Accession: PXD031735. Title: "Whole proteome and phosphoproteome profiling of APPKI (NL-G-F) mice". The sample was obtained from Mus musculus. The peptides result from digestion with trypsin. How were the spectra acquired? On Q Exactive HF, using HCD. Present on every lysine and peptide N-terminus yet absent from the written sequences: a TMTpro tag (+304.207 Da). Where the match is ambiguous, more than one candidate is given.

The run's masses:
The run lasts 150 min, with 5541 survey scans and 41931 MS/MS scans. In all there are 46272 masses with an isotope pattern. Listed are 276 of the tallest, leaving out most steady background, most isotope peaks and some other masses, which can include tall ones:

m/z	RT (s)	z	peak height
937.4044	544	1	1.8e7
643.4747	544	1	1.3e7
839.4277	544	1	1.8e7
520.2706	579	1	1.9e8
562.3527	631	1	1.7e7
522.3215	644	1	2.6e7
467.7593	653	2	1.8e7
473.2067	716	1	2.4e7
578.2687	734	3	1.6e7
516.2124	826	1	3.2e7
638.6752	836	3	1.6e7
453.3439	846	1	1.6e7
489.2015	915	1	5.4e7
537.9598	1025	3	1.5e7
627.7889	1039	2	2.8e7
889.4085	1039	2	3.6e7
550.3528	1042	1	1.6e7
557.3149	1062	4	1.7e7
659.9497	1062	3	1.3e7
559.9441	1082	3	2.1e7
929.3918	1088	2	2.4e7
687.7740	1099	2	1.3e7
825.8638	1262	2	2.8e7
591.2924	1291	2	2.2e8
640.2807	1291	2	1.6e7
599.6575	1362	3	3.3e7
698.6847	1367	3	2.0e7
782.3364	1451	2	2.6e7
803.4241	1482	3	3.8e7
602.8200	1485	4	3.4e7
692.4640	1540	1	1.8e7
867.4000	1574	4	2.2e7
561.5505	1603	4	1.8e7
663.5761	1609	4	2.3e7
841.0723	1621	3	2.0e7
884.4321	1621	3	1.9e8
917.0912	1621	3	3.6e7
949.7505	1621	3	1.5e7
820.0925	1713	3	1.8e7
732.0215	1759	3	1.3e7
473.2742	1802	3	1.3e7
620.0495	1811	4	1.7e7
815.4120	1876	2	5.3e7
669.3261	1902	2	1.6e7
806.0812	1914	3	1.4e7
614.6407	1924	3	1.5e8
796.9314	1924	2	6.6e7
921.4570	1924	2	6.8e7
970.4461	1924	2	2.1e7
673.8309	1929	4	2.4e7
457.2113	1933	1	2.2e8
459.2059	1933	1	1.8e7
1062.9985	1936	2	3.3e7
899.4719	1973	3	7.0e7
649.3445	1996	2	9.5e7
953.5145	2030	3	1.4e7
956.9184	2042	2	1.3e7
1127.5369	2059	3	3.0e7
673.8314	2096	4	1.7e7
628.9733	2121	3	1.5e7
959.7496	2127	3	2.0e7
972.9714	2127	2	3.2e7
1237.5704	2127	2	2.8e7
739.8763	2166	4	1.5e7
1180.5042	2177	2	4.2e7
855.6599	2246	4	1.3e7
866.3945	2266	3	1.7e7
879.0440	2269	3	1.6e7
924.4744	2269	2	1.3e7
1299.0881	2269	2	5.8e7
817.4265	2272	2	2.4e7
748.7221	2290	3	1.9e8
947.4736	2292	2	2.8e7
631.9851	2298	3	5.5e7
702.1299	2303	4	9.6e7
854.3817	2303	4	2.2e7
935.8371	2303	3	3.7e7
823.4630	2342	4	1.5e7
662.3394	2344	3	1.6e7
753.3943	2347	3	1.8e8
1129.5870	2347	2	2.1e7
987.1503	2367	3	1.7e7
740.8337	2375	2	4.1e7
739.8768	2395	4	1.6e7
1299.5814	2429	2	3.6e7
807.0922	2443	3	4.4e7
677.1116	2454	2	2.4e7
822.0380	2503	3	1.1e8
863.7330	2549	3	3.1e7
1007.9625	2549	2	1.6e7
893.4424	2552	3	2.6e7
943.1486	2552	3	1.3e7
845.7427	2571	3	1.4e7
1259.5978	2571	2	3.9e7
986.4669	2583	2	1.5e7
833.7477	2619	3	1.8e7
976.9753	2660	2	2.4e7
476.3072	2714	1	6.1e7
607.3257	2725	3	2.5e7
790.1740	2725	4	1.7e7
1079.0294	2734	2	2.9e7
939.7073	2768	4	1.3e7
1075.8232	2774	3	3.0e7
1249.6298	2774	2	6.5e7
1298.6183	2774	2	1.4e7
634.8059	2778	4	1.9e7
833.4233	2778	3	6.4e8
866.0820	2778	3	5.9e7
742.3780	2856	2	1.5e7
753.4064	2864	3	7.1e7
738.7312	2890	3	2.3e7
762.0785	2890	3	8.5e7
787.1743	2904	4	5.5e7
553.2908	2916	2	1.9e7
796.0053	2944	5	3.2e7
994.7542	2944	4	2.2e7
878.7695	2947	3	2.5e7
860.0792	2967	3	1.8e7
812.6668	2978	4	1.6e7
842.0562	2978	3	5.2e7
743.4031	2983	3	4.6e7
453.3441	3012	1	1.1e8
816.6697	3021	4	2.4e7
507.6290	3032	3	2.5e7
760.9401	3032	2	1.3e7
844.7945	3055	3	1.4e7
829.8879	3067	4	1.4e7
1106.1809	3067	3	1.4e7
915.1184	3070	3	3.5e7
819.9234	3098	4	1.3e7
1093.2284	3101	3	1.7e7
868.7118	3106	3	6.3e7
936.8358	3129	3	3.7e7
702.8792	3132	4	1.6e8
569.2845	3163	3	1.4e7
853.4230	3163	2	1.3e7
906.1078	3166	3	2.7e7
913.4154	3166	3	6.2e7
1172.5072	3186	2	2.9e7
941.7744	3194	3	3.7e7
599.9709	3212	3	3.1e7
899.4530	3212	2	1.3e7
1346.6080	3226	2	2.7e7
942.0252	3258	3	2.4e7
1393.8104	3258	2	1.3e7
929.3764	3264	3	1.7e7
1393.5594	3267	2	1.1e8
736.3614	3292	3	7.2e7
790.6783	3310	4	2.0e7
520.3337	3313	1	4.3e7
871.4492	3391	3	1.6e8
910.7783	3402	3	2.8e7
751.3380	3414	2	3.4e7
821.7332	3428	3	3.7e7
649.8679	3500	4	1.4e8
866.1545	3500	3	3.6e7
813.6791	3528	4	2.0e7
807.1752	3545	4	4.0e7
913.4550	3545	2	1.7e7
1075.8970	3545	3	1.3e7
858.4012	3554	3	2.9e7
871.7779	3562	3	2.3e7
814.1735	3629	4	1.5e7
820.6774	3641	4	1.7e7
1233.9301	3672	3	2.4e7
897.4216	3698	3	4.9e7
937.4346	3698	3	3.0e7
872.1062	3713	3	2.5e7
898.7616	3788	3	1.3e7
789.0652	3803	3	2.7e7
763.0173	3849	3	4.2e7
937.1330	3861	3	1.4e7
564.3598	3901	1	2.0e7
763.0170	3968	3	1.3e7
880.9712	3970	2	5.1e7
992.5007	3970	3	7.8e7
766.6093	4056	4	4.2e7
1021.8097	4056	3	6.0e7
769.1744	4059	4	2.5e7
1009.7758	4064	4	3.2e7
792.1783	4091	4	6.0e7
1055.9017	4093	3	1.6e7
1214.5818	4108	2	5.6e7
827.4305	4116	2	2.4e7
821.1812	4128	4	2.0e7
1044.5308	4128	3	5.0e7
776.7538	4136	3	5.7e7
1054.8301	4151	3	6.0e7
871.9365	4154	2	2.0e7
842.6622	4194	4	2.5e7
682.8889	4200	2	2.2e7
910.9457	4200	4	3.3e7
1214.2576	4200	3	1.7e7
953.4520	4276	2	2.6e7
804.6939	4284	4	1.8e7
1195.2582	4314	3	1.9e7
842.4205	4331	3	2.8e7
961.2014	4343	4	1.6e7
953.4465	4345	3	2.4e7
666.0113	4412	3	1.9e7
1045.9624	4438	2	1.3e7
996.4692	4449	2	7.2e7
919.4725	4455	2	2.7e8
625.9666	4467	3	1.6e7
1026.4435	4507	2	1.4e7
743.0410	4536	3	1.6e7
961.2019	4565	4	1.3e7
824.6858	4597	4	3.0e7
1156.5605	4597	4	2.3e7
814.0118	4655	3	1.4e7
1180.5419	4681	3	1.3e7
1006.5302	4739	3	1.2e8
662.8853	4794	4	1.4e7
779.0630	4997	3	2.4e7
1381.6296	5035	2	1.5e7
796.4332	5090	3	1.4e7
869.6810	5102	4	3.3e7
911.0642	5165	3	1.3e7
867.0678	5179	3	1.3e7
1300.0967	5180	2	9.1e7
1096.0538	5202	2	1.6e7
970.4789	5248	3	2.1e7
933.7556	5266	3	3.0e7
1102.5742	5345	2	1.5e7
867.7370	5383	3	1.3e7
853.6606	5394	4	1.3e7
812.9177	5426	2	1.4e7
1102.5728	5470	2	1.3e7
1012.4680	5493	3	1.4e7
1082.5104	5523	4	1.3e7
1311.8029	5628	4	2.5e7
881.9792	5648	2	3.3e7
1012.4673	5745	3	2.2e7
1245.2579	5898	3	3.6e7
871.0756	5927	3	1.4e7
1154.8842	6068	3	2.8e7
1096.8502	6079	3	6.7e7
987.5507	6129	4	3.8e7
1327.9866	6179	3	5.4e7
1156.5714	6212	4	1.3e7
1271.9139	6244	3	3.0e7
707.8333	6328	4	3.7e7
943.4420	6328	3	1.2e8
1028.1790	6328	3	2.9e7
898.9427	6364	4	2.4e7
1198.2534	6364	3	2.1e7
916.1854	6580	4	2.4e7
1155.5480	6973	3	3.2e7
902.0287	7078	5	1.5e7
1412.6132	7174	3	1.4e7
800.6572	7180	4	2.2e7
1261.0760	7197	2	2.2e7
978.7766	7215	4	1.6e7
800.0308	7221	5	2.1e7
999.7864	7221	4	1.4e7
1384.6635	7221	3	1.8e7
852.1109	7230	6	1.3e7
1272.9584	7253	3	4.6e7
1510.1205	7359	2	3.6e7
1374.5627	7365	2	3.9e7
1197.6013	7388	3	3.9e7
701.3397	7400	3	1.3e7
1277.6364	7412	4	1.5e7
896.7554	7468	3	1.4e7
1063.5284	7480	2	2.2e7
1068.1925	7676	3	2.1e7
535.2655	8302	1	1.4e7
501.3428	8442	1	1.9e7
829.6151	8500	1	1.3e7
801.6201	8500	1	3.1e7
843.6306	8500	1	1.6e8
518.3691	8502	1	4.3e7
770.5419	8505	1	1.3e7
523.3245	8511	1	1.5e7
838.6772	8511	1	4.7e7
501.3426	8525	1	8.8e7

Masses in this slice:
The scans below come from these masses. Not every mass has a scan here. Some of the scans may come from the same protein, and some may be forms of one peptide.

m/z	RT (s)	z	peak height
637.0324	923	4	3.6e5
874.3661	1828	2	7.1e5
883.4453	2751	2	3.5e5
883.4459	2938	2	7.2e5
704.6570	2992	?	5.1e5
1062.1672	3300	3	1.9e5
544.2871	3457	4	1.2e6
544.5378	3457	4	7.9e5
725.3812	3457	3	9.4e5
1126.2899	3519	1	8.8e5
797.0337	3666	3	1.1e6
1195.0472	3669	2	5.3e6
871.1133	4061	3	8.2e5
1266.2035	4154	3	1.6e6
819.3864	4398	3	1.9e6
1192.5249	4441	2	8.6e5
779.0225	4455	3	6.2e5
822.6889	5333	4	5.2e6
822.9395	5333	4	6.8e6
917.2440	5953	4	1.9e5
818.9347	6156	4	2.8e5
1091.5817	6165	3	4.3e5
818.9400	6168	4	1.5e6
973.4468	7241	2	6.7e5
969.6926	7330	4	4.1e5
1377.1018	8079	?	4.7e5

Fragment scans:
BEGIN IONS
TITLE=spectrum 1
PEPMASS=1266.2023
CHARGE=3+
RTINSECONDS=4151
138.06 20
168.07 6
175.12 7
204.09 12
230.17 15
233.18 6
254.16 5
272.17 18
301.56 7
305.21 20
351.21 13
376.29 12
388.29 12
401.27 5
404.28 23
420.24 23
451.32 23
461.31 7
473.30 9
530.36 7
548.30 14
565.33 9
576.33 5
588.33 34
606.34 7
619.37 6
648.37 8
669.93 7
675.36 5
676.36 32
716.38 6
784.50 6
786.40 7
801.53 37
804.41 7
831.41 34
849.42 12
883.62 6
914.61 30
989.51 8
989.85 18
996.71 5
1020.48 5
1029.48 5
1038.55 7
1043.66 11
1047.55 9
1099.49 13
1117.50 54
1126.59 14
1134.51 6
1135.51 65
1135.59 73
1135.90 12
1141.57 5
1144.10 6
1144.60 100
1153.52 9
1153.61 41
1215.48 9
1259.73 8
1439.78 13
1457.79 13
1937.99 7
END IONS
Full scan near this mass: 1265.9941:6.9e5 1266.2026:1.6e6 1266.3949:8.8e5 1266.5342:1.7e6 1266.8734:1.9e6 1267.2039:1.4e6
Fragment assignments:
m/z 175.12: y1
m/z 254.16: y2-H2O
m/z 272.17: y2
m/z 305.21: intact tag
m/z 351.21: int(PPR)
m/z 376.29: a1
m/z 401.27: y4++
m/z 404.28: b1
m/z 473.30: b2-H2O
m/z 576.33: int(PPRPQ)
m/z 588.33: b3-H2O
m/z 606.34: b3
m/z 675.36: b4-H3PO4
m/z 784.50: y4-NH3
m/z 801.53: y4
m/z 804.41: b5-H3PO4
m/z 914.61: y5
m/z 1043.66: y6
m/z 1215.48: b8-H3PO4
m/z 1259.73: y8
m/z 1457.79: y10-H3PO4
Interpretation: VSDS[Phospho]ES[Phospho]EDPPRPQAS[Phospho]DS[Phospho]ESEELPKPR
Match confidence: outside chance

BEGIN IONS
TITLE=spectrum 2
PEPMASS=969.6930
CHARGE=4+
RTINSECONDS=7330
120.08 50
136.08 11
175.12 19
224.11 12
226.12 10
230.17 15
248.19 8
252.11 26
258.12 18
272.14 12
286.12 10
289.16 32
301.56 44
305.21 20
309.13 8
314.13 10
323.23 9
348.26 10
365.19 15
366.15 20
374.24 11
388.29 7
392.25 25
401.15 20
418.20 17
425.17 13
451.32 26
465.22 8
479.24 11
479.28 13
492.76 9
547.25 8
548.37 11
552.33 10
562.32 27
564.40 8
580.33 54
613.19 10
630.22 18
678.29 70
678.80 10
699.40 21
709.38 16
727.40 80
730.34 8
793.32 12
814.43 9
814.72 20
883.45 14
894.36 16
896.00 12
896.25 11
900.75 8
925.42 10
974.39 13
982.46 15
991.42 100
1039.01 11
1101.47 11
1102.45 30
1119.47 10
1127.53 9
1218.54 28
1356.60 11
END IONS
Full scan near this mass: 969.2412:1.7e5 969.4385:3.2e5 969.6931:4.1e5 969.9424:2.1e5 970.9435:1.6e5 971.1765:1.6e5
Fragment assignments:
m/z 120.08: imm. F
m/z 175.12: y1
m/z 224.11: int(NH-CO)
m/z 226.12: int(QP)
m/z 252.11: int(NH)
m/z 272.14: y2-NH3
m/z 289.16: y2
m/z 305.21: intact tag
m/z 309.13: int(GHN)
m/z 314.13: int(PTD)
m/z 365.19: int(NHL)
m/z 366.15: int(GGHN)
m/z 392.25: b1
m/z 418.20: y3
m/z 479.28: b2
m/z 547.25: y4
m/z 552.33: a3
m/z 562.32: b3-H2O
m/z 580.33: b3
m/z 678.29: y5
m/z 699.40: a4
m/z 709.38: b4-H2O
m/z 727.40: b4
m/z 793.32: y6
m/z 814.43: b5
m/z 883.45: b6-H3PO4
m/z 894.36: y7
m/z 974.39: y8-NH3
m/z 991.42: y8
m/z 1101.47: y9-H2O
m/z 1102.45: y9-NH3
m/z 1119.47: y9
m/z 1218.54: y10
Interpretation: SSTFSS[Phospho]FDNDIENHLIGGHNVVQPTDMEENR selected as M+2
Match confidence: probable

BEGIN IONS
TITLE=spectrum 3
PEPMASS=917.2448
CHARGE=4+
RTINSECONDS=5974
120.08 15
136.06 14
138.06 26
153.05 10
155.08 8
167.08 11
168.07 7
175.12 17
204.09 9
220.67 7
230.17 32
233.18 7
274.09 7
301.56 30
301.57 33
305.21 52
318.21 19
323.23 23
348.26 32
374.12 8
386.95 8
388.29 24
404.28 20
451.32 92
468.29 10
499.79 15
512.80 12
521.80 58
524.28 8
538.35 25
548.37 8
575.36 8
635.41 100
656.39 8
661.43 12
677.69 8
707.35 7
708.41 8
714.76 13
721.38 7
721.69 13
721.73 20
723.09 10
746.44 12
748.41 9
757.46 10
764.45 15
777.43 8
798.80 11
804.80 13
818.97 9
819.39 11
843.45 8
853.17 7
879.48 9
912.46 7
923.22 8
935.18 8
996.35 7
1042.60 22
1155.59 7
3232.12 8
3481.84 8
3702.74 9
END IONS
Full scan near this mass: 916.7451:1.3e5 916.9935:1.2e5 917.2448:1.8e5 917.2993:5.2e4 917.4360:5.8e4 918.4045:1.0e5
Fragment assignments:
m/z 120.08: imm. F
m/z 305.21: intact tag
m/z 318.21: y3++
m/z 374.12: int(EDE)
m/z 404.28: b1
m/z 451.32: y1
m/z 521.80: b7-H3PO4++
m/z 538.35: y2
m/z 635.41: y3
m/z 661.43: b3
m/z 746.44: y4-H2O
m/z 764.45: y4
m/z 879.48: y5
m/z 1042.60: b7-H3PO4
m/z 1155.59: y7
Interpretation: VTRPNTS[Phospho]PEKPVSVTINFEDEPSK selected as M+2
Match confidence: probable
Competing matches: VTRPNT[Phospho]SPEKPVSVTINFEDEPSK selected as M+2 (outside chance)
The peaks do not settle the modification site.

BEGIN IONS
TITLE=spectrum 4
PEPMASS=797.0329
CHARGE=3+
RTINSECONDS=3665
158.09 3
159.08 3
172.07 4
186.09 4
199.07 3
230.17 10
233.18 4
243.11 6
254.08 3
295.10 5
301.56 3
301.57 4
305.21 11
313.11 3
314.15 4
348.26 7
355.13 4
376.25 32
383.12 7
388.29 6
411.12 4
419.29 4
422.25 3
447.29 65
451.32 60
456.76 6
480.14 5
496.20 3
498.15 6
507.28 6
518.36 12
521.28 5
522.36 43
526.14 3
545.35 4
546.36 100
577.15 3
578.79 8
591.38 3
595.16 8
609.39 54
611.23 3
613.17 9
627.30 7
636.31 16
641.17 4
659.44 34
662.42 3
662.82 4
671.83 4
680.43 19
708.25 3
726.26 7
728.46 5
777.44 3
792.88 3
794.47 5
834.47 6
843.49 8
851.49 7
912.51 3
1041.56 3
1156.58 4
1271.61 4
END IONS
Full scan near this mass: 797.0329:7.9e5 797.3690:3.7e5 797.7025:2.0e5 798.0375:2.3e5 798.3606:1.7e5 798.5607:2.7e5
Fragment assignments:
m/z 158.09: int(NA-CO)
m/z 159.08: int(AS)
m/z 172.07: int(GN)
m/z 186.09: int(NA)
m/z 243.11: int(AGN)
m/z 305.21: intact tag
m/z 314.15: int(AGNA)
m/z 348.26: a1
m/z 376.25: b1
m/z 419.29: a2
m/z 447.29: b2
m/z 451.32: y1
m/z 518.36: a3
m/z 522.36: y2
m/z 546.36: b3
m/z 591.38: y3-H2O
m/z 609.39: y3
m/z 659.44: b4
m/z 662.42: y4-H2O
m/z 680.43: y4
m/z 728.46: b5-H3PO4
m/z 777.44: y5-NH3
m/z 794.47: y5
m/z 834.47: y6-NH3
m/z 843.49: b6-H3PO4
m/z 851.49: y6
Interpretation: AAVLS[Phospho]DS[Phospho]EDDAGNASAK
Match confidence: secure

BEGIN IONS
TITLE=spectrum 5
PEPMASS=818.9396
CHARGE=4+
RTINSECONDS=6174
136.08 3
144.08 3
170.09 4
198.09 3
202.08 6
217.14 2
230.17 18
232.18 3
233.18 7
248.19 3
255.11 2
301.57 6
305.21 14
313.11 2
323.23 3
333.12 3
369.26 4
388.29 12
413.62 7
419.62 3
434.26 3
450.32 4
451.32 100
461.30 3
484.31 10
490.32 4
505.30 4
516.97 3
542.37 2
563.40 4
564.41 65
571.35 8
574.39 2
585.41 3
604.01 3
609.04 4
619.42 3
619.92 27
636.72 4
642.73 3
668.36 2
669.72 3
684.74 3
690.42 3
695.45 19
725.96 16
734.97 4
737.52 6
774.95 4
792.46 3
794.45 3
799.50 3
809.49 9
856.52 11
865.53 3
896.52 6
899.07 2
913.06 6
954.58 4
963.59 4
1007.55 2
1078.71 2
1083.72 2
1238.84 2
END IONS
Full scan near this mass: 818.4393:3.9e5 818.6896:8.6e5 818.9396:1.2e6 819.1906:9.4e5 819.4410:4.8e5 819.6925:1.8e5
Fragment assignments:
m/z 202.08: int(SN)
m/z 305.21: intact tag
m/z 333.12: int(SNM)
m/z 369.26: b1++
m/z 451.32: y1
m/z 516.97: b5+++
m/z 564.41: y2
m/z 585.41: b2++
m/z 604.01: b7+++
m/z 619.92: b3-H3PO4++
m/z 695.45: y3
m/z 725.96: b5-H3PO4++
m/z 737.52: b1
m/z 774.95: b5++
m/z 792.46: y4-NH3
m/z 799.50: b6-H3PO4++
m/z 809.49: y4
m/z 856.52: b7-H3PO4++
m/z 896.52: y5
m/z 913.06: b8-H3PO4++
m/z 963.59: b9-H3PO4++
m/z 1007.55: y6-NH3
m/z 1238.84: b3-H3PO4
Interpretation: KKS[Phospho]PDFNLTGS[Phospho]QSNMLK selected as M+1
Match confidence: probable
Competing matches: KKS[Phospho]PDFNLT[Phospho]GSQSNMLK selected as M+1 (outside chance)
The peaks do not settle the modification site.

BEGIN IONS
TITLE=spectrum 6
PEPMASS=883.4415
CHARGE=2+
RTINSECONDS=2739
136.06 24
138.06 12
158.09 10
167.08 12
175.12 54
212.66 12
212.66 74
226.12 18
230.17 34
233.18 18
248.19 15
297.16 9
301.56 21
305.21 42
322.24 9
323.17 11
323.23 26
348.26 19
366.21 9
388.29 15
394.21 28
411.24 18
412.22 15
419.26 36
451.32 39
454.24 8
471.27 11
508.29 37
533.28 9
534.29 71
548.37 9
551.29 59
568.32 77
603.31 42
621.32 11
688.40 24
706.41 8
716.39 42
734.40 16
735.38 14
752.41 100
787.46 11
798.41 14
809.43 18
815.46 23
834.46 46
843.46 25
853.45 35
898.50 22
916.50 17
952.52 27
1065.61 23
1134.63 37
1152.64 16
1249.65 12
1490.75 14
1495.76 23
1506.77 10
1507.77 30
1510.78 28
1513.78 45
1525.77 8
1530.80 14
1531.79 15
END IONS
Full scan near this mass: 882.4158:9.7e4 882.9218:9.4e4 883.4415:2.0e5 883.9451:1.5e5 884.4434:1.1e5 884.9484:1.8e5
Fragment assignments:
m/z 158.09: y1-NH3
m/z 175.12: y1
m/z 226.12: int(PQ)
m/z 297.16: int(PQA)
m/z 305.21: intact tag
m/z 323.17: int(PPQ)
m/z 394.21: int(PPQA)
m/z 419.26: b1
m/z 454.24: y4-NH3
m/z 471.27: y4
m/z 534.29: b2
m/z 551.29: y5-NH3
m/z 568.32: y5
m/z 603.31: b3-H3PO4
m/z 716.39: b4-H3PO4
m/z 734.40: y7-H2O
m/z 735.38: y7-NH3
m/z 752.41: y7
m/z 815.46: b5-H3PO4
m/z 834.46: p-H3PO4++
m/z 853.45: y8
m/z 916.50: b6-H3PO4
m/z 952.52: y9
m/z 1065.61: y10
m/z 1134.63: y11-H3PO4
m/z 1249.65: y12-H3PO4
Interpretation: NDS[Phospho]IVTPSPPQAR
Match confidence: secure

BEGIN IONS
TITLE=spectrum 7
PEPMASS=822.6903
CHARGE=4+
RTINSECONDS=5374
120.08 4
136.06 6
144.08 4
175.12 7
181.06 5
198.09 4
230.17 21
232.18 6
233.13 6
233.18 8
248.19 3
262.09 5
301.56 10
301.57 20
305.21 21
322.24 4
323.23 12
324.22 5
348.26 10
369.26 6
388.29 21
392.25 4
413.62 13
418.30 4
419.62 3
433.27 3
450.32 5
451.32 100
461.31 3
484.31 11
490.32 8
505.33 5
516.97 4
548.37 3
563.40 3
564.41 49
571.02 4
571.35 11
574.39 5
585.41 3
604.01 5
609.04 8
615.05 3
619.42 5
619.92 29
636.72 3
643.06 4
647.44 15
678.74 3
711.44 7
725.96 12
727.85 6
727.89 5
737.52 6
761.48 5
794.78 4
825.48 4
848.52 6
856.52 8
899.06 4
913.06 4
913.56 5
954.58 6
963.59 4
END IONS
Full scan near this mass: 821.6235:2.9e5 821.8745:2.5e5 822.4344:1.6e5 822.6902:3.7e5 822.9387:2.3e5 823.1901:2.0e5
Fragment assignments:
m/z 120.08: imm. F
m/z 262.09: int(NM[Oxidation])
m/z 305.21: intact tag
m/z 369.26: b1++
m/z 451.32: y1
m/z 516.97: b5+++
m/z 564.41: y2
m/z 585.41: b2++
m/z 604.01: b7+++
m/z 619.92: b3-H3PO4++
m/z 647.44: y3-CH4SO
m/z 711.44: y3
m/z 725.96: b5-H3PO4++
m/z 737.52: b1
m/z 761.48: y4-CH4SO
m/z 825.48: y4
m/z 856.52: b7-H3PO4++
m/z 913.06: b8-H3PO4++
m/z 913.56: b8-H3PO4++ isotope
m/z 963.59: b9-H3PO4++
Interpretation: KKS[Phospho]PDFNLTGSQS[Phospho]NM[Oxidation]LK
Match confidence: uncertain
Competing matches: KKS[Phospho]PDFNLTGS[Phospho]QSNM[Oxidation]LK (uncertain); KKS[Phospho]PDFNLT[Phospho]GSQSNM[Oxidation]LK (outside chance)
The peaks do not settle the modification site.

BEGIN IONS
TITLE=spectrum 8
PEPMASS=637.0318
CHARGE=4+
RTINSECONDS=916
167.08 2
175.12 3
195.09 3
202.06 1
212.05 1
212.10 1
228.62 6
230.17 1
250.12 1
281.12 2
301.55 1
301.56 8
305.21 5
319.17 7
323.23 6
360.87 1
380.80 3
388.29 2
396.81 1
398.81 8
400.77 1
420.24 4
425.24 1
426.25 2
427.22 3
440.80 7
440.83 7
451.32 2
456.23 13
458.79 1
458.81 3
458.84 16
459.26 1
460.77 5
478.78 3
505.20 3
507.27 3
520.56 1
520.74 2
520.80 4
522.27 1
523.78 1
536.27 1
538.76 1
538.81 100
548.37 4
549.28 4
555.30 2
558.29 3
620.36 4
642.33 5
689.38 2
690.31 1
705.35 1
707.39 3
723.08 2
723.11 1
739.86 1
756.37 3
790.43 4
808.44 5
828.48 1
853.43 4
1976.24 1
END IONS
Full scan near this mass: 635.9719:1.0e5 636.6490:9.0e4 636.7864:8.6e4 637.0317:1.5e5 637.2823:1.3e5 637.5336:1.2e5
Fragment assignments:
m/z 175.12: y1
m/z 228.62: y4++
m/z 305.21: intact tag
m/z 319.17: y3
m/z 420.24: b1
m/z 427.22: y8++
m/z 456.23: y4
m/z 507.27: b2
m/z 523.78: b7++
m/z 555.30: y5
m/z 558.29: b8-H3PO4++
m/z 620.36: b3
m/z 642.33: y6
m/z 689.38: b4-H2O
m/z 690.31: b10-H3PO4++
m/z 707.39: b4
m/z 756.37: y7
m/z 790.43: b5-H2O
m/z 808.44: b5
m/z 853.43: y8
Interpretation: DSLSTHTS[Phospho]PS[Phospho]QSPNSVHGSR
Match confidence: uncertain
Competing matches: DSLSTHTS[Phospho]PSQS[Phospho]PNSVHGSR (uncertain)
The peaks do not settle the modification site.

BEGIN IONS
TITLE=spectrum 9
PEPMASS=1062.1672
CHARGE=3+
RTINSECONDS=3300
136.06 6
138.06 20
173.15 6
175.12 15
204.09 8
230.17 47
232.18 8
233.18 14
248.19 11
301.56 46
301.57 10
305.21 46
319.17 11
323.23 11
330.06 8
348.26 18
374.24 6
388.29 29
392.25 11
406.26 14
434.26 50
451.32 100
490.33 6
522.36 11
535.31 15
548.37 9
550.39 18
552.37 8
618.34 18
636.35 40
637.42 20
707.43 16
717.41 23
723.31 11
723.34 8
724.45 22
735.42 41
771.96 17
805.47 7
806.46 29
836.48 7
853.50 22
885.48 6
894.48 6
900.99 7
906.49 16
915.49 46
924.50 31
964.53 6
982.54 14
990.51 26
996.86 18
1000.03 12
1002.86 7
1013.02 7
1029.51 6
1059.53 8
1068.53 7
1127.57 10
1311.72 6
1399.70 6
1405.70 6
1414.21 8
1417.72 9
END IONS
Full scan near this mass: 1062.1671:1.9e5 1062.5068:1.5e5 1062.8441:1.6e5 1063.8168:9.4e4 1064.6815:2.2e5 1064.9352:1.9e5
Fragment assignments:
m/z 305.21: intact tag
m/z 406.26: a1
m/z 434.26: b1
m/z 451.32: y1
m/z 490.33: int(GK)
m/z 535.31: b2
m/z 550.39: y2
m/z 618.34: b3-H2O
m/z 636.35: b3
m/z 637.42: y3
m/z 707.43: y4-NH3
m/z 717.41: b4-H2O
m/z 724.45: y4
m/z 735.42: b4
m/z 771.96: y9++
m/z 806.46: b5
m/z 836.48: y10++
m/z 853.50: y5
m/z 900.99: y11++
m/z 964.53: y6-H2O
m/z 982.54: y6
m/z 990.51: b7-H3PO4
m/z 1000.03: y13-H3PO4++
m/z 1029.51: p-H3PO4+++
Interpretation: ETTVAS[Phospho]DS[Phospho]EEEAGKEESSVK
Match confidence: probable

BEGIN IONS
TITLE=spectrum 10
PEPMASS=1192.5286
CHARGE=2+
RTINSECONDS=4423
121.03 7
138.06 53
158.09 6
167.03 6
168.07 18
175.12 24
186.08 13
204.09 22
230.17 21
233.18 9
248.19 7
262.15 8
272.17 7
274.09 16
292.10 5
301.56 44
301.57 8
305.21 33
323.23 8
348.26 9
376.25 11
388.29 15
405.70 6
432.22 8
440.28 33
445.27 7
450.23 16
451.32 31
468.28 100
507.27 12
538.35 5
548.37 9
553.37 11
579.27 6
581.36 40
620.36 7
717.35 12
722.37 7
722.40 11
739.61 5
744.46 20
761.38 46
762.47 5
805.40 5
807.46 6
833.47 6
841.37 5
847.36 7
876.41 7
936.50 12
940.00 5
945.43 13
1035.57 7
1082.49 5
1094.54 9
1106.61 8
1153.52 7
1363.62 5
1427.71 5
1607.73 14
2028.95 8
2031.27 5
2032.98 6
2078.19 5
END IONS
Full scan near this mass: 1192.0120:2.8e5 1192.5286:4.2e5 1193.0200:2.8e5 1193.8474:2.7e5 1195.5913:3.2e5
Fragment assignments:
m/z 158.09: y1-NH3
m/z 175.12: y1
m/z 262.15: y2
m/z 305.21: intact tag
m/z 432.22: y4-H2O
m/z 440.28: a1
m/z 450.23: y4
m/z 468.28: b1
m/z 553.37: a2
m/z 579.27: y5
m/z 581.36: b2
m/z 761.38: y7-H3PO4
m/z 807.46: b4
m/z 876.41: y8-H3PO4
m/z 936.50: b5
m/z 1035.57: b6
m/z 1106.61: b7
m/z 1427.71: b10-H3PO4
Interpretation: YLPEEVAHS[Phospho]DIS[Phospho]ETSSR
Match confidence: secure

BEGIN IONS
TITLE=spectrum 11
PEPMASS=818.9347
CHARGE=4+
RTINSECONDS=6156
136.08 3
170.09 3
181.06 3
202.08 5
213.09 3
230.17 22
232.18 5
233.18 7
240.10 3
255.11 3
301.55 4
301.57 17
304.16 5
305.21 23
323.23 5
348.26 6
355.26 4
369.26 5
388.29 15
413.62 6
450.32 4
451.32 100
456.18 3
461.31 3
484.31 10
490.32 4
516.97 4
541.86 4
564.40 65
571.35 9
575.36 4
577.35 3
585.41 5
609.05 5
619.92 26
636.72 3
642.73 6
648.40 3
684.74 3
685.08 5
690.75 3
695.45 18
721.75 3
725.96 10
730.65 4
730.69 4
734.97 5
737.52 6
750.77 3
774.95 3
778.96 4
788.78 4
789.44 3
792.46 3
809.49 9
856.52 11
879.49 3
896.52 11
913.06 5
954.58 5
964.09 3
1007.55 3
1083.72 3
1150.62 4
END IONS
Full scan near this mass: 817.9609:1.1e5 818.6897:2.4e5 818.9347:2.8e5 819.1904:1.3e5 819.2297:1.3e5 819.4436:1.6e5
Fragment assignments:
m/z 202.08: int(SN)
m/z 213.09: int(PD)
m/z 305.21: intact tag
m/z 369.26: b1++
m/z 451.32: y1
m/z 516.97: b5+++
m/z 564.40: y2
m/z 585.41: b2++
m/z 619.92: b3-H3PO4++
m/z 695.45: y3
m/z 725.96: b5-H3PO4++
m/z 737.52: b1
m/z 774.95: b5++
m/z 792.46: y4-NH3
m/z 809.49: y4
m/z 856.52: b7-H3PO4++
m/z 879.49: y5-NH3
m/z 896.52: y5
m/z 913.06: b8-H3PO4++
m/z 1007.55: y6-NH3
m/z 1150.62: y8-H3PO4
Interpretation: KKS[Phospho]PDFNLTGS[Phospho]QSNMLK selected as M+1
Match confidence: favoured
Competing matches: KKS[Phospho]PDFNLT[Phospho]GSQSNMLK selected as M+1 (outside chance)
The peaks do not settle the modification site.

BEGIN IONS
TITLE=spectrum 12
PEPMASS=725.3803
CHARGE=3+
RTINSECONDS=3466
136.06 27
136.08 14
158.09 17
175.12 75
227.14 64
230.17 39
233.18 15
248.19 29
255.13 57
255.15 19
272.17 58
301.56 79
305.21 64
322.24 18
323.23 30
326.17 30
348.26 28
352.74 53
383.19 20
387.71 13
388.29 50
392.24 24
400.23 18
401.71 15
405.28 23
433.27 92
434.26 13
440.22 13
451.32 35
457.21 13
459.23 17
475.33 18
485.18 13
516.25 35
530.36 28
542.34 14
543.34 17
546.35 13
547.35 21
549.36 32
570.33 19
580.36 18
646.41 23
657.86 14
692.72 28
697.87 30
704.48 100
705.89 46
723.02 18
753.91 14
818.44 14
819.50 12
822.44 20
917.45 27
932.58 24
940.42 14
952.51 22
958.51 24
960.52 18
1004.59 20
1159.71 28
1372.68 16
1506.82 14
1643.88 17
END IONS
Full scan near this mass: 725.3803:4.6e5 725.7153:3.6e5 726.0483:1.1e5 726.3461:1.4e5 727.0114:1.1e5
Fragment assignments:
m/z 136.08: imm. Y
m/z 158.09: y1-NH3
m/z 175.12: y1
m/z 255.15: y2-NH3
m/z 272.17: y2
m/z 305.21: intact tag
m/z 352.74: y3++
m/z 401.71: b4-H3PO4++
m/z 405.28: a1
m/z 433.27: b1
m/z 459.23: b5-H3PO4++
m/z 516.25: b6-H3PO4++
m/z 530.36: int(KP)
m/z 542.34: a2
m/z 570.33: b2
m/z 580.36: y7++
m/z 692.72: p-H3PO4+++
m/z 704.48: y3
m/z 753.91: y10-H3PO4++
m/z 819.50: y4
m/z 822.44: y11-H3PO4++
m/z 917.45: b5-H3PO4
m/z 932.58: y5
m/z 1159.71: y7
m/z 1372.68: b9-H3PO4
m/z 1506.82: y10-H3PO4
m/z 1643.88: y11-H3PO4
Interpretation: QHS[Phospho]YDNILDKPR
Match confidence: secure

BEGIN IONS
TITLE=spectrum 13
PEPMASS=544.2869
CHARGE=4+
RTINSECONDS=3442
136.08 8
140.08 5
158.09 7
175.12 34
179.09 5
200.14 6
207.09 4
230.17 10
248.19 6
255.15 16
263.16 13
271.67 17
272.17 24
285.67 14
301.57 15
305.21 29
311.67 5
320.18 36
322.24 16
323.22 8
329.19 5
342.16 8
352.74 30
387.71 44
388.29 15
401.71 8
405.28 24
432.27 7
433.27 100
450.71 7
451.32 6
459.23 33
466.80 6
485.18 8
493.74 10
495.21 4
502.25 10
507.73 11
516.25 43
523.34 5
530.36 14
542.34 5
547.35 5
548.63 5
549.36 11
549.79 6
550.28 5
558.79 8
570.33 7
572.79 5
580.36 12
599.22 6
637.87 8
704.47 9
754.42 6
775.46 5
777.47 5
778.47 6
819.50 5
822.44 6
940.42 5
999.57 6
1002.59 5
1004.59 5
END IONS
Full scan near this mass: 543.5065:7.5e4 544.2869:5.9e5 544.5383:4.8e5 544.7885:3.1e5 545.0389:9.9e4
Same neutral mass as scan 12, in a different charge state and at about the same time. The peaks in common include scan 12's b1, b2, y1, y2, y3, y3++, y4 and y7++.
Fragment assignments:
m/z 136.08: imm. Y
m/z 158.09: y1-NH3
m/z 175.12: y1
m/z 255.15: y2-NH3
m/z 272.17: y2
m/z 285.67: b2++
m/z 305.21: intact tag
m/z 320.18: b3-H3PO4++
m/z 352.74: y3++
m/z 401.71: b4-H3PO4++
m/z 405.28: a1
m/z 433.27: b1
m/z 459.23: b5-H3PO4++
m/z 466.80: y5++
m/z 516.25: b6-H3PO4++
m/z 523.34: y6++
m/z 530.36: int(KP)
m/z 542.34: a2
m/z 570.33: b2
m/z 572.79: b7-H3PO4++
m/z 580.36: y7++
m/z 637.87: y8++
m/z 704.47: y3
m/z 819.50: y4
m/z 822.44: y11-H3PO4++
Interpretation: QHS[Phospho]YDNILDKPR
Match confidence: secure

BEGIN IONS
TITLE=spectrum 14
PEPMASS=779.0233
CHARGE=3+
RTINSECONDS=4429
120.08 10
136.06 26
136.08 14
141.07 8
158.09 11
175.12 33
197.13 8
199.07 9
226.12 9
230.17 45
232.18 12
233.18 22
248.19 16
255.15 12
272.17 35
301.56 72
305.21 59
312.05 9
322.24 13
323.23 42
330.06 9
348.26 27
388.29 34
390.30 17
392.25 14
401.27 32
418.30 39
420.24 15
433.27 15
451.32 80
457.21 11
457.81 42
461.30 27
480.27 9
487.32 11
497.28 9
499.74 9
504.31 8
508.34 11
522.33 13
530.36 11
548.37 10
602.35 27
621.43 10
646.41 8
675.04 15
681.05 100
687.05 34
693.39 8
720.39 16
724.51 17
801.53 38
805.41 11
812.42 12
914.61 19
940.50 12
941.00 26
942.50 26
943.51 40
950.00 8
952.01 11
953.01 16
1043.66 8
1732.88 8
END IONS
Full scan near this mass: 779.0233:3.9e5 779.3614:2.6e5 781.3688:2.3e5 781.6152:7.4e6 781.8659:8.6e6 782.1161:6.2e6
Fragment assignments:
m/z 158.09: y1-NH3
m/z 175.12: y1
m/z 255.15: y2-NH3
m/z 272.17: y2
m/z 305.21: intact tag
m/z 390.30: a1
m/z 401.27: y4++
m/z 418.30: b1
m/z 457.81: y5++
m/z 487.32: b2-H3PO4
m/z 522.33: y6++
m/z 602.35: b3-H3PO4
m/z 801.53: y4
m/z 914.61: y5
m/z 1043.66: y6
Interpretation: IS[Phospho]DS[Phospho]ES[Phospho]EELPKPR
Match confidence: probable

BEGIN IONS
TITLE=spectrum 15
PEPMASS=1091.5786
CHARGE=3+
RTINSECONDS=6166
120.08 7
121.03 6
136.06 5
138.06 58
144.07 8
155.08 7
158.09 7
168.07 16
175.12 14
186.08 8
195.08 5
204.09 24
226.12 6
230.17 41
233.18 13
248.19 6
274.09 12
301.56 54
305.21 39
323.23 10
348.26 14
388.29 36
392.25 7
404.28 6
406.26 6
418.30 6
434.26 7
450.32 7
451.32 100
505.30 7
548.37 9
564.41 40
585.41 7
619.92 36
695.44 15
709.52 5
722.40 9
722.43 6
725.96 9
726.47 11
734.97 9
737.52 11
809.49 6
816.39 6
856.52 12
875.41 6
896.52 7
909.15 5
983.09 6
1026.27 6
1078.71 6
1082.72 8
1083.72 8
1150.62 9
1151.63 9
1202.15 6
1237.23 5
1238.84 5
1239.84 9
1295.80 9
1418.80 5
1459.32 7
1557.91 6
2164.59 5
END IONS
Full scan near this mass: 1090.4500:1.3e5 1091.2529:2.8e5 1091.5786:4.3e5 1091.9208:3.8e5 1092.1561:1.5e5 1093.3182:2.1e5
Fragment assignments:
m/z 120.08: imm. F
m/z 305.21: intact tag
m/z 451.32: y1
m/z 564.41: y2
m/z 585.41: b2++
m/z 619.92: b3-H3PO4++
m/z 695.44: y3
m/z 709.52: a1
m/z 725.96: b5-H3PO4++
m/z 726.47: b5-H3PO4++ isotope
m/z 737.52: b1
m/z 809.49: y4
m/z 856.52: b7-H3PO4++
m/z 896.52: y5
m/z 1150.62: y8-H3PO4
m/z 1151.63: y8-H3PO4 isotope
m/z 1238.84: b3-H3PO4
m/z 1239.84: b3-H3PO4 isotope
Interpretation: KKS[Phospho]PDFNLTGS[Phospho]QSNMLK selected as M+1
Match confidence: favoured
Competing matches: KKS[Phospho]PDFNLT[Phospho]GSQSNMLK selected as M+1 (outside chance)
The peaks do not settle the modification site.

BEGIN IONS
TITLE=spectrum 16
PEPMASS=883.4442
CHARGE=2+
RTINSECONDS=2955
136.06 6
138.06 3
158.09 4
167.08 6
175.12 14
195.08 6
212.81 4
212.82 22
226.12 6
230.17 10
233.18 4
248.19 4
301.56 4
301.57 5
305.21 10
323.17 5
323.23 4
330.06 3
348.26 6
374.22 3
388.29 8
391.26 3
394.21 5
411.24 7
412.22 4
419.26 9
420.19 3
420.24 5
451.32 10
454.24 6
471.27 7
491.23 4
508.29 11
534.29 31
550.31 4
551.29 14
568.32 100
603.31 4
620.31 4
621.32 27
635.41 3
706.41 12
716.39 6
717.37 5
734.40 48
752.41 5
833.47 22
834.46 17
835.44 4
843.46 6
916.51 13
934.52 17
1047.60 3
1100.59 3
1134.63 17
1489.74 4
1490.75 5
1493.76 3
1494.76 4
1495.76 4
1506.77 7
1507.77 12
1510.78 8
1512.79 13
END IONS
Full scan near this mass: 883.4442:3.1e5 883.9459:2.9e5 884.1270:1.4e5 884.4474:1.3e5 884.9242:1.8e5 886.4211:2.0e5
The same precursor as scan 6, but 4 min later. A modification may sit on another residue here, which would move the fragments between the two sites. The peaks in common include scan 6's b1, b2, y1, y4, y5 and y7.
Fragment assignments:
m/z 158.09: y1-NH3
m/z 175.12: y1
m/z 226.12: int(PQ)
m/z 305.21: intact tag
m/z 323.17: int(PPQ)
m/z 374.22: y3
m/z 391.26: a1
m/z 394.21: int(PPQA)
m/z 419.26: b1
m/z 454.24: y4-NH3
m/z 471.27: y4
m/z 491.23: int(IVT[Phospho]P)
m/z 534.29: b2
m/z 551.29: y5-NH3
m/z 568.32: y5
m/z 603.31: b3-H2O
m/z 621.32: b3
m/z 706.41: a4
m/z 716.39: b4-H2O
m/z 717.37: b4-NH3
m/z 734.40: b4
m/z 752.41: y7
m/z 833.47: b5
m/z 834.46: p-H3PO4++
m/z 835.44: y8-H3PO4
m/z 916.51: b6-H3PO4
m/z 934.52: y9-H3PO4
m/z 1047.60: y10-H3PO4
m/z 1100.59: b8-H3PO4
m/z 1134.63: y11-H3PO4
Interpretation: NDSIVT[Phospho]PSPPQAR
Match confidence: probable
Competing matches: NDSIVTPS[Phospho]PPQAR (outside chance)
The peaks do not settle the modification site.

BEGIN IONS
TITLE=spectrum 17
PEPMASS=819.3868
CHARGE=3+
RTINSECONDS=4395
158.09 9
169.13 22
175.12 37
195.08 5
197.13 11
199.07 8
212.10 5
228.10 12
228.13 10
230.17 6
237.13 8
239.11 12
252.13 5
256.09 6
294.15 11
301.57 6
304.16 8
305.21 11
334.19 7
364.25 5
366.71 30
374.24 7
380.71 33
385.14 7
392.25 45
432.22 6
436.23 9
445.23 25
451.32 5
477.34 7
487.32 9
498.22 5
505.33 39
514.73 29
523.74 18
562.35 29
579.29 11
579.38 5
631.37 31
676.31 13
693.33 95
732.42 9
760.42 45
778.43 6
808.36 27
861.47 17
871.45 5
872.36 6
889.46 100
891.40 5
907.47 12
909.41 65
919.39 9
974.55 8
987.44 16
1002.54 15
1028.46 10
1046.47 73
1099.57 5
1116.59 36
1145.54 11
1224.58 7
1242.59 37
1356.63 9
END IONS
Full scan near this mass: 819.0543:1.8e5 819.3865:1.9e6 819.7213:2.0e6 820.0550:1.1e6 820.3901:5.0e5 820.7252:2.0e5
Fragment assignments:
m/z 158.09: y1-NH3
m/z 169.13: int(PV-CO)
m/z 175.12: y1
m/z 197.13: int(PV)
m/z 212.10: int(NP)
m/z 228.13: int(IN)
m/z 237.13: int(VH)
m/z 239.11: int(HT)
m/z 304.16: y2
m/z 305.21: intact tag
m/z 334.19: int(PVH)
m/z 364.25: a1
m/z 392.25: b1
m/z 432.22: y3
m/z 477.34: a2
m/z 487.32: b2-H2O
m/z 505.33: b2
m/z 514.73: y8-H2O++
m/z 523.74: y8++
m/z 562.35: b3
m/z 579.29: y4
m/z 631.37: b4-H3PO4
m/z 676.31: y5-NH3
m/z 693.33: y5
m/z 760.42: b5-H3PO4
m/z 808.36: y6
m/z 889.46: b6-H3PO4
m/z 891.40: y7-H2O
m/z 909.41: y7
m/z 987.44: b6
m/z 1002.54: b7-H3PO4
m/z 1028.46: y8-H2O
m/z 1046.47: y8
m/z 1116.59: b8-H3PO4
m/z 1145.54: y9
m/z 1224.58: y10-H2O
m/z 1242.59: y10
m/z 1356.63: y11
Interpretation: SLGS[Phospho]EEINPVHTDNFQER
Match confidence: secure

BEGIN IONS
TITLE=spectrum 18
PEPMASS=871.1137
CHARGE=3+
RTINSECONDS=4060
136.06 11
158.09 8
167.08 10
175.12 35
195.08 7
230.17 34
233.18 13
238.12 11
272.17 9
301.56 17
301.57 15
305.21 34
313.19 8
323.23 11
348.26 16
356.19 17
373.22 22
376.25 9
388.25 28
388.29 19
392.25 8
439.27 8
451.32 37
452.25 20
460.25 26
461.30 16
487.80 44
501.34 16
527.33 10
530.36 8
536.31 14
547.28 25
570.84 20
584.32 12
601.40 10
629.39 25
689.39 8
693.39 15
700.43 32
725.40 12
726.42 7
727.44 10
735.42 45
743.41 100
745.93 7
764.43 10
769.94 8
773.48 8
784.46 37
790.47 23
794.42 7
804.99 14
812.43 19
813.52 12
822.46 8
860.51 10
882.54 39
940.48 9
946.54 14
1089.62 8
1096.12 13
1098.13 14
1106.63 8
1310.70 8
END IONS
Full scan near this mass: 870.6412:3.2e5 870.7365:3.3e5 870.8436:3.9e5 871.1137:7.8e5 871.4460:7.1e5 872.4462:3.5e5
Fragment assignments:
m/z 158.09: y1-NH3
m/z 175.12: y1
m/z 305.21: intact tag
m/z 313.19: int(LQA)
m/z 356.19: y3-NH3
m/z 373.22: y3
m/z 452.25: b1
m/z 460.25: y4
m/z 501.34: b2-CH4SO
m/z 547.28: y5
m/z 629.39: b3-CH4SO
m/z 693.39: b3
m/z 700.43: b4-CH4SO
m/z 725.40: y7-H2O
m/z 735.42: y11-H3PO4++
m/z 743.41: y7
m/z 764.43: b4
m/z 812.43: y8-H3PO4
m/z 813.52: b5-CH4SO
m/z 940.48: y9-H3PO4
m/z 946.54: b6-H3PO4
Interpretation: M[Oxidation]LQALS[Phospho]PKQS[Phospho]PVSSPTR
Match confidence: secure

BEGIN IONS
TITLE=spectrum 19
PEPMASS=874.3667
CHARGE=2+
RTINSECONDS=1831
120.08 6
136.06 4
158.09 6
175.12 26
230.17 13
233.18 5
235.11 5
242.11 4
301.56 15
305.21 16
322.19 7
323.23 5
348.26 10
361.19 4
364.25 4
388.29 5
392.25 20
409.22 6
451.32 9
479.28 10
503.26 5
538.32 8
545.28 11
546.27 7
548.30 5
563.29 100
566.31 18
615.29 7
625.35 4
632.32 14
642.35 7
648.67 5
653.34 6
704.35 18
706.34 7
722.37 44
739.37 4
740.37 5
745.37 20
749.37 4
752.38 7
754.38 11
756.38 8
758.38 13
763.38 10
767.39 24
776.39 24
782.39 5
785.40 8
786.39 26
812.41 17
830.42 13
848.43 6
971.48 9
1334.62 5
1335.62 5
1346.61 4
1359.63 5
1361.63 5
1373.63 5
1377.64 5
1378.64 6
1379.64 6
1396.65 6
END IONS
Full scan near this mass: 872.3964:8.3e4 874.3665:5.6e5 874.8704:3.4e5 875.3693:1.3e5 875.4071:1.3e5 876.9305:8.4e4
Fragment assignments:
m/z 120.08: imm. F
m/z 158.09: y1-NH3
m/z 175.12: y1
m/z 235.11: int(SF)
m/z 242.11: int(PGS)
m/z 305.21: intact tag
m/z 322.19: y2
m/z 364.25: a1
m/z 392.25: b1
m/z 409.22: y3
m/z 479.28: b2
m/z 538.32: a3
m/z 545.28: y5-H2O
m/z 546.27: y5-NH3
m/z 548.30: b3-H2O
m/z 563.29: y5
m/z 566.31: b3
m/z 625.35: a4
m/z 632.32: y6-H3PO4
m/z 653.34: b4
m/z 722.37: b5-H3PO4
m/z 830.42: y8-H3PO4
Interpretation: SSSSS[Phospho]PTS[Phospho]PGSFR
Match confidence: probable

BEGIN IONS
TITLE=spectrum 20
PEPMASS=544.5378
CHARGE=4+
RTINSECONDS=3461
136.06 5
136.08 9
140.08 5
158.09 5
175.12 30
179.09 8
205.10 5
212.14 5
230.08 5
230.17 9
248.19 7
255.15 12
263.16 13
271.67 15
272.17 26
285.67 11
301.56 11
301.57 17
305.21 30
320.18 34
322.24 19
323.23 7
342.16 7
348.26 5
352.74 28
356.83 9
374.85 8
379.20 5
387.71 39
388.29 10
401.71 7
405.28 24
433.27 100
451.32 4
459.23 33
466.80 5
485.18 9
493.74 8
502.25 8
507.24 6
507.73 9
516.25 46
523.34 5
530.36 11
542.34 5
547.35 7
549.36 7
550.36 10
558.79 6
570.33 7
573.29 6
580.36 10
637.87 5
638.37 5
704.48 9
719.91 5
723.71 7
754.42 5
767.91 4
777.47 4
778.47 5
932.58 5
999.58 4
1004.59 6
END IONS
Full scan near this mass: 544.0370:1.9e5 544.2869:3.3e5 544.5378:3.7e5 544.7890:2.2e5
Fragment assignments:
m/z 136.08: imm. Y
m/z 158.09: y1-NH3
m/z 175.12: y1
m/z 230.08: int(DN)
m/z 255.15: y2-NH3
m/z 272.17: y2
m/z 285.67: b2++
m/z 305.21: intact tag
m/z 320.18: b3-H3PO4++
m/z 352.74: y3++
m/z 401.71: b4-H3PO4++
m/z 405.28: a1
m/z 433.27: b1
m/z 459.23: b5-H3PO4++
m/z 466.80: y5++
m/z 516.25: b6-H3PO4++
m/z 523.34: y6++
m/z 530.36: int(KP)
m/z 542.34: a2
m/z 570.33: b2
m/z 580.36: y7++
m/z 637.87: y8++
m/z 638.37: y8++ isotope
m/z 704.48: y3
m/z 932.58: y5
Interpretation: QHS[Phospho]YDNILDKPR selected as M+1
Match confidence: probable

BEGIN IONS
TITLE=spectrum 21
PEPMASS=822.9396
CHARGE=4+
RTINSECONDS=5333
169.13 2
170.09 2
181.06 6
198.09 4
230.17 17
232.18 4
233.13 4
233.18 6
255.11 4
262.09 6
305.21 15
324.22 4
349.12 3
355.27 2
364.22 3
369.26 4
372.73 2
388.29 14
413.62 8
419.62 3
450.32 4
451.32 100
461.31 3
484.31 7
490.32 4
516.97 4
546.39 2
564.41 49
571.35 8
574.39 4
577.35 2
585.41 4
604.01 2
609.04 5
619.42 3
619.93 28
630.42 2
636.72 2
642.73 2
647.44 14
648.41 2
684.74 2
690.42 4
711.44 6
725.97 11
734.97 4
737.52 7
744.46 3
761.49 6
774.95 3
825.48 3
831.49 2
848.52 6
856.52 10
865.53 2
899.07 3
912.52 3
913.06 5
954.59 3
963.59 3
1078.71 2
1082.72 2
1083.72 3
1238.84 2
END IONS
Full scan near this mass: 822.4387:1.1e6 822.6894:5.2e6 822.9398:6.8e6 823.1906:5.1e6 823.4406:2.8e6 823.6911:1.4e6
Fragment assignments:
m/z 262.09: int(NM[Oxidation])
m/z 305.21: intact tag
m/z 349.12: int(SNM[Oxidation])
m/z 369.26: b1++
m/z 451.32: y1
m/z 516.97: b5+++
m/z 546.39: y2-H2O
m/z 564.41: y2
m/z 585.41: b2++
m/z 604.01: b7+++
m/z 619.93: b3-H3PO4++
m/z 647.44: y3-CH4SO
m/z 711.44: y3
m/z 725.97: b5-H3PO4++
m/z 737.52: b1
m/z 761.49: y4-CH4SO
m/z 774.95: b5++
m/z 825.48: y4
m/z 848.52: y5-CH4SO
m/z 856.52: b7-H3PO4++
m/z 912.52: y5
m/z 913.06: b8-H3PO4++
m/z 963.59: b9-H3PO4++
m/z 1238.84: b3-H3PO4
Interpretation: KKS[Phospho]PDFNLTGS[Phospho]QSNM[Oxidation]LK selected as M+1
Match confidence: favoured
Competing matches: KKS[Phospho]PDFNLT[Phospho]GSQSNM[Oxidation]LK selected as M+1 (outside chance)
The peaks do not settle the modification site.

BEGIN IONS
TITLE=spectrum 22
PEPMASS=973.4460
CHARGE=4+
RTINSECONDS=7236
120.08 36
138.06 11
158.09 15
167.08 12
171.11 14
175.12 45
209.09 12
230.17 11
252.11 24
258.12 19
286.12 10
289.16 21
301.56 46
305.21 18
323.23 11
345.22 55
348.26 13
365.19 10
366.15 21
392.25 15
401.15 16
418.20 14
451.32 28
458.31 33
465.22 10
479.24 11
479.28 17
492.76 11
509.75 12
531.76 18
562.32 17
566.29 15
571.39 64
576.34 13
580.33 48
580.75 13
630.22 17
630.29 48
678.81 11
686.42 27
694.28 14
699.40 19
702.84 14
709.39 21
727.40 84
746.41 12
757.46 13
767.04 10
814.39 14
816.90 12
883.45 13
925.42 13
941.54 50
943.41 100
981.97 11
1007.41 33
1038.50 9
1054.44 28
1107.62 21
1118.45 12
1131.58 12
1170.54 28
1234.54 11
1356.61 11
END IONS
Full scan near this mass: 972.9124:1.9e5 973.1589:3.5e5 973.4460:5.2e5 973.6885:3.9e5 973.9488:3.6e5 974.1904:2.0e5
Fragment assignments:
m/z 120.08: imm. F
m/z 158.09: y1-NH3
m/z 175.12: y1
m/z 252.11: int(GGH)
m/z 289.16: y2
m/z 305.21: intact tag
m/z 365.19: int(NHL)
m/z 366.15: int(GGHN)
m/z 392.25: b1
m/z 418.20: y3
m/z 479.28: b2
m/z 562.32: b3-H2O
m/z 580.33: b3
m/z 630.29: y5-CH4SO
m/z 694.28: y5
m/z 699.40: a4
m/z 709.39: b4-H2O
m/z 727.40: b4
m/z 883.45: b6-H3PO4
m/z 943.41: y8-CH4SO
m/z 1007.41: y8
m/z 1118.45: y9-NH3
m/z 1170.54: y10-CH4SO
m/z 1234.54: y10
Interpretation: SSTFSS[Phospho]FDNDIENHLIGGHNVVQPTDM[Oxidation]EENR selected as M+1
Match confidence: uncertain
Competing matches: SSTFS[Phospho]SFDNDIENHLIGGHNVVQPTDM[Oxidation]EENR selected as M+1 (outside chance)
The peaks do not settle the modification site.

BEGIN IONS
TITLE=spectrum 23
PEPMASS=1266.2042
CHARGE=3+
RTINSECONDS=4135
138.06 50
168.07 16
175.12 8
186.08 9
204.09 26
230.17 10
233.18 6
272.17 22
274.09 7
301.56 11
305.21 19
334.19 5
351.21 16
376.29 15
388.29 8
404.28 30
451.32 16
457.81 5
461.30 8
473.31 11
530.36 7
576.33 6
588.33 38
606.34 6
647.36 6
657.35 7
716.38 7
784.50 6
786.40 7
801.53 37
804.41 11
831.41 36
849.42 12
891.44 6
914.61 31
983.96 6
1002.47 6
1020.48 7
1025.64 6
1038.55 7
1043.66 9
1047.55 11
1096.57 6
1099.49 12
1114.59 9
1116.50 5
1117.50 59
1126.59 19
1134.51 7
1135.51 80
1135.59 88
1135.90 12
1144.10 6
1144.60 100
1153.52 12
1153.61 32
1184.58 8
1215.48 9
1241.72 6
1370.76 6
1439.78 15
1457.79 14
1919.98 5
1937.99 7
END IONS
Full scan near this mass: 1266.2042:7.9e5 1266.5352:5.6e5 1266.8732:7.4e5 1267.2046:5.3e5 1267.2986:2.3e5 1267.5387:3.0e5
Fragment assignments:
m/z 175.12: y1
m/z 272.17: y2
m/z 305.21: intact tag
m/z 351.21: int(PPR)
m/z 376.29: a1
m/z 404.28: b1
m/z 457.81: y5++
m/z 473.31: b2-H2O
m/z 576.33: int(PPRPQ)
m/z 588.33: b3-H2O
m/z 606.34: b3
m/z 647.36: int(PPRPQA)
m/z 784.50: y4-NH3
m/z 801.53: y4
m/z 804.41: b5-H3PO4
m/z 891.44: b6-H3PO4
m/z 914.61: y5
m/z 1020.48: b7-H3PO4
m/z 1025.64: y6-H2O
m/z 1043.66: y6
m/z 1135.51: b8-H3PO4
m/z 1215.48: b8-H2O
m/z 1241.72: y8-H3PO4
m/z 1370.76: y9-H3PO4
Interpretation: VSDS[Phospho]ESEDPPRPQAS[Phospho]DS[Phospho]ES[Phospho]EELPKPR
Match confidence: uncertain
Competing matches: VSDSES[Phospho]EDPPRPQAS[Phospho]DS[Phospho]ES[Phospho]EELPKPR (outside chance); VS[Phospho]DSESEDPPRPQAS[Phospho]DS[Phospho]ES[Phospho]EELPKPR (outside chance)
The peaks do not settle the modification site.

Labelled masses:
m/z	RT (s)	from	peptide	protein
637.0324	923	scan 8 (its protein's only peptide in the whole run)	DSLSTHTS[Phospho]PS[Phospho]QSPNSVHGSR (site uncertain)	Rbsn (rests on one peptide)
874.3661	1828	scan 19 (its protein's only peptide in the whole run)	SSSSS[Phospho]PTS[Phospho]PGSFR	Dclk2 (rests on one peptide)
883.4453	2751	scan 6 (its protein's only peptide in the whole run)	NDS[Phospho]IVTPSPPQAR	Mff (rests on one peptide)
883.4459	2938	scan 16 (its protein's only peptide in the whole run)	NDSIVT[Phospho]PSPPQAR (site uncertain)	Mff (rests on one peptide)
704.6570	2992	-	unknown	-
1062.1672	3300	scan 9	ETTVAS[Phospho]DS[Phospho]EEEAGKEESSVK	Iws1
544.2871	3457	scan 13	QHS[Phospho]YDNILDKPR	Grin2a
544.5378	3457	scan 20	QHS[Phospho]YDNILDKPR selected as M+1	Grin2a
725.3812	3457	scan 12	QHS[Phospho]YDNILDKPR	Grin2a
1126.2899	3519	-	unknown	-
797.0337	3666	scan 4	AAVLS[Phospho]DS[Phospho]EDDAGNASAK	Iws1
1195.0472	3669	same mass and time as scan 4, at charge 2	AAVLS[Phospho]DS[Phospho]EDDAGNASAK	Iws1
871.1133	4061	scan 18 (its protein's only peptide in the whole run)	M[Oxidation]LQALS[Phospho]PKQS[Phospho]PVSSPTR	Pcyt1b (rests on one peptide)
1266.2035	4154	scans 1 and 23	VSDS[Phospho]ESEDPPRPQAS[Phospho]DS[Phospho]ES[Phospho]EELPKPR (site uncertain)	Iws1
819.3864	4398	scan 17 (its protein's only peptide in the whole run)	SLGS[Phospho]EEINPVHTDNFQER	Cx3cl1 (rests on one peptide)
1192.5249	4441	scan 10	YLPEEVAHS[Phospho]DIS[Phospho]ETSSR	Grin2a
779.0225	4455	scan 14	IS[Phospho]DS[Phospho]ES[Phospho]EELPKPR	Iws1
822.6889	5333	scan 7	KKS[Phospho]PDFNLTGSQS[Phospho]NM[Oxidation]LK (site uncertain)	Grin2a
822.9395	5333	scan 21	KKS[Phospho]PDFNLTGS[Phospho]QSNM[Oxidation]LK selected as M+1 (uncertain)	Grin2a, if the peptide is right
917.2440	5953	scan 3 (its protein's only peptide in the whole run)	VTRPNTS[Phospho]PEKPVSVTINFEDEPSK selected as M+2 (site uncertain)	Slc4a7 (rests on one peptide)
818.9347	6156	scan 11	KKS[Phospho]PDFNLTGS[Phospho]QSNMLK selected as M+1 (site uncertain)	Grin2a
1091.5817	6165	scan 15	KKS[Phospho]PDFNLTGS[Phospho]QSNMLK selected as M+1 (site uncertain)	Grin2a
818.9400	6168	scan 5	KKS[Phospho]PDFNLTGS[Phospho]QSNMLK selected as M+1 (site uncertain)	Grin2a
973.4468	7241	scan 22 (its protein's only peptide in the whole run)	SSTFSS[Phospho]FDNDIENHLIGGHNVVQPTDM[Oxidation]EENR selected as M+1 (only a guess)	Tbc1d1, if the peptide is right (rests on one peptide)
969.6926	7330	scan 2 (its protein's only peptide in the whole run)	SSTFSS[Phospho]FDNDIENHLIGGHNVVQPTDMEENR selected as M+2	Tbc1d1 (rests on one peptide)
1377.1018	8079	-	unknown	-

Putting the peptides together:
- Scans 4, 9, 14 and 23: 4 peptides of Protein IWS1 homolog (Iws1, Q8C1D8). These scans cover residues 182-220, 339-355 and 379-398 of its 766 residues. Scan 1 may belong here too.
- Scans 5, 7, 10, 11, 12, 13, 15 and 20: 3 peptides of Glutamate receptor ionotropic, NMDA 2A (Grin2a, P35436). These scans cover residues 880-896, 1051-1067 and 1289-1300 of its 1464 residues. Scan 21 may belong here too.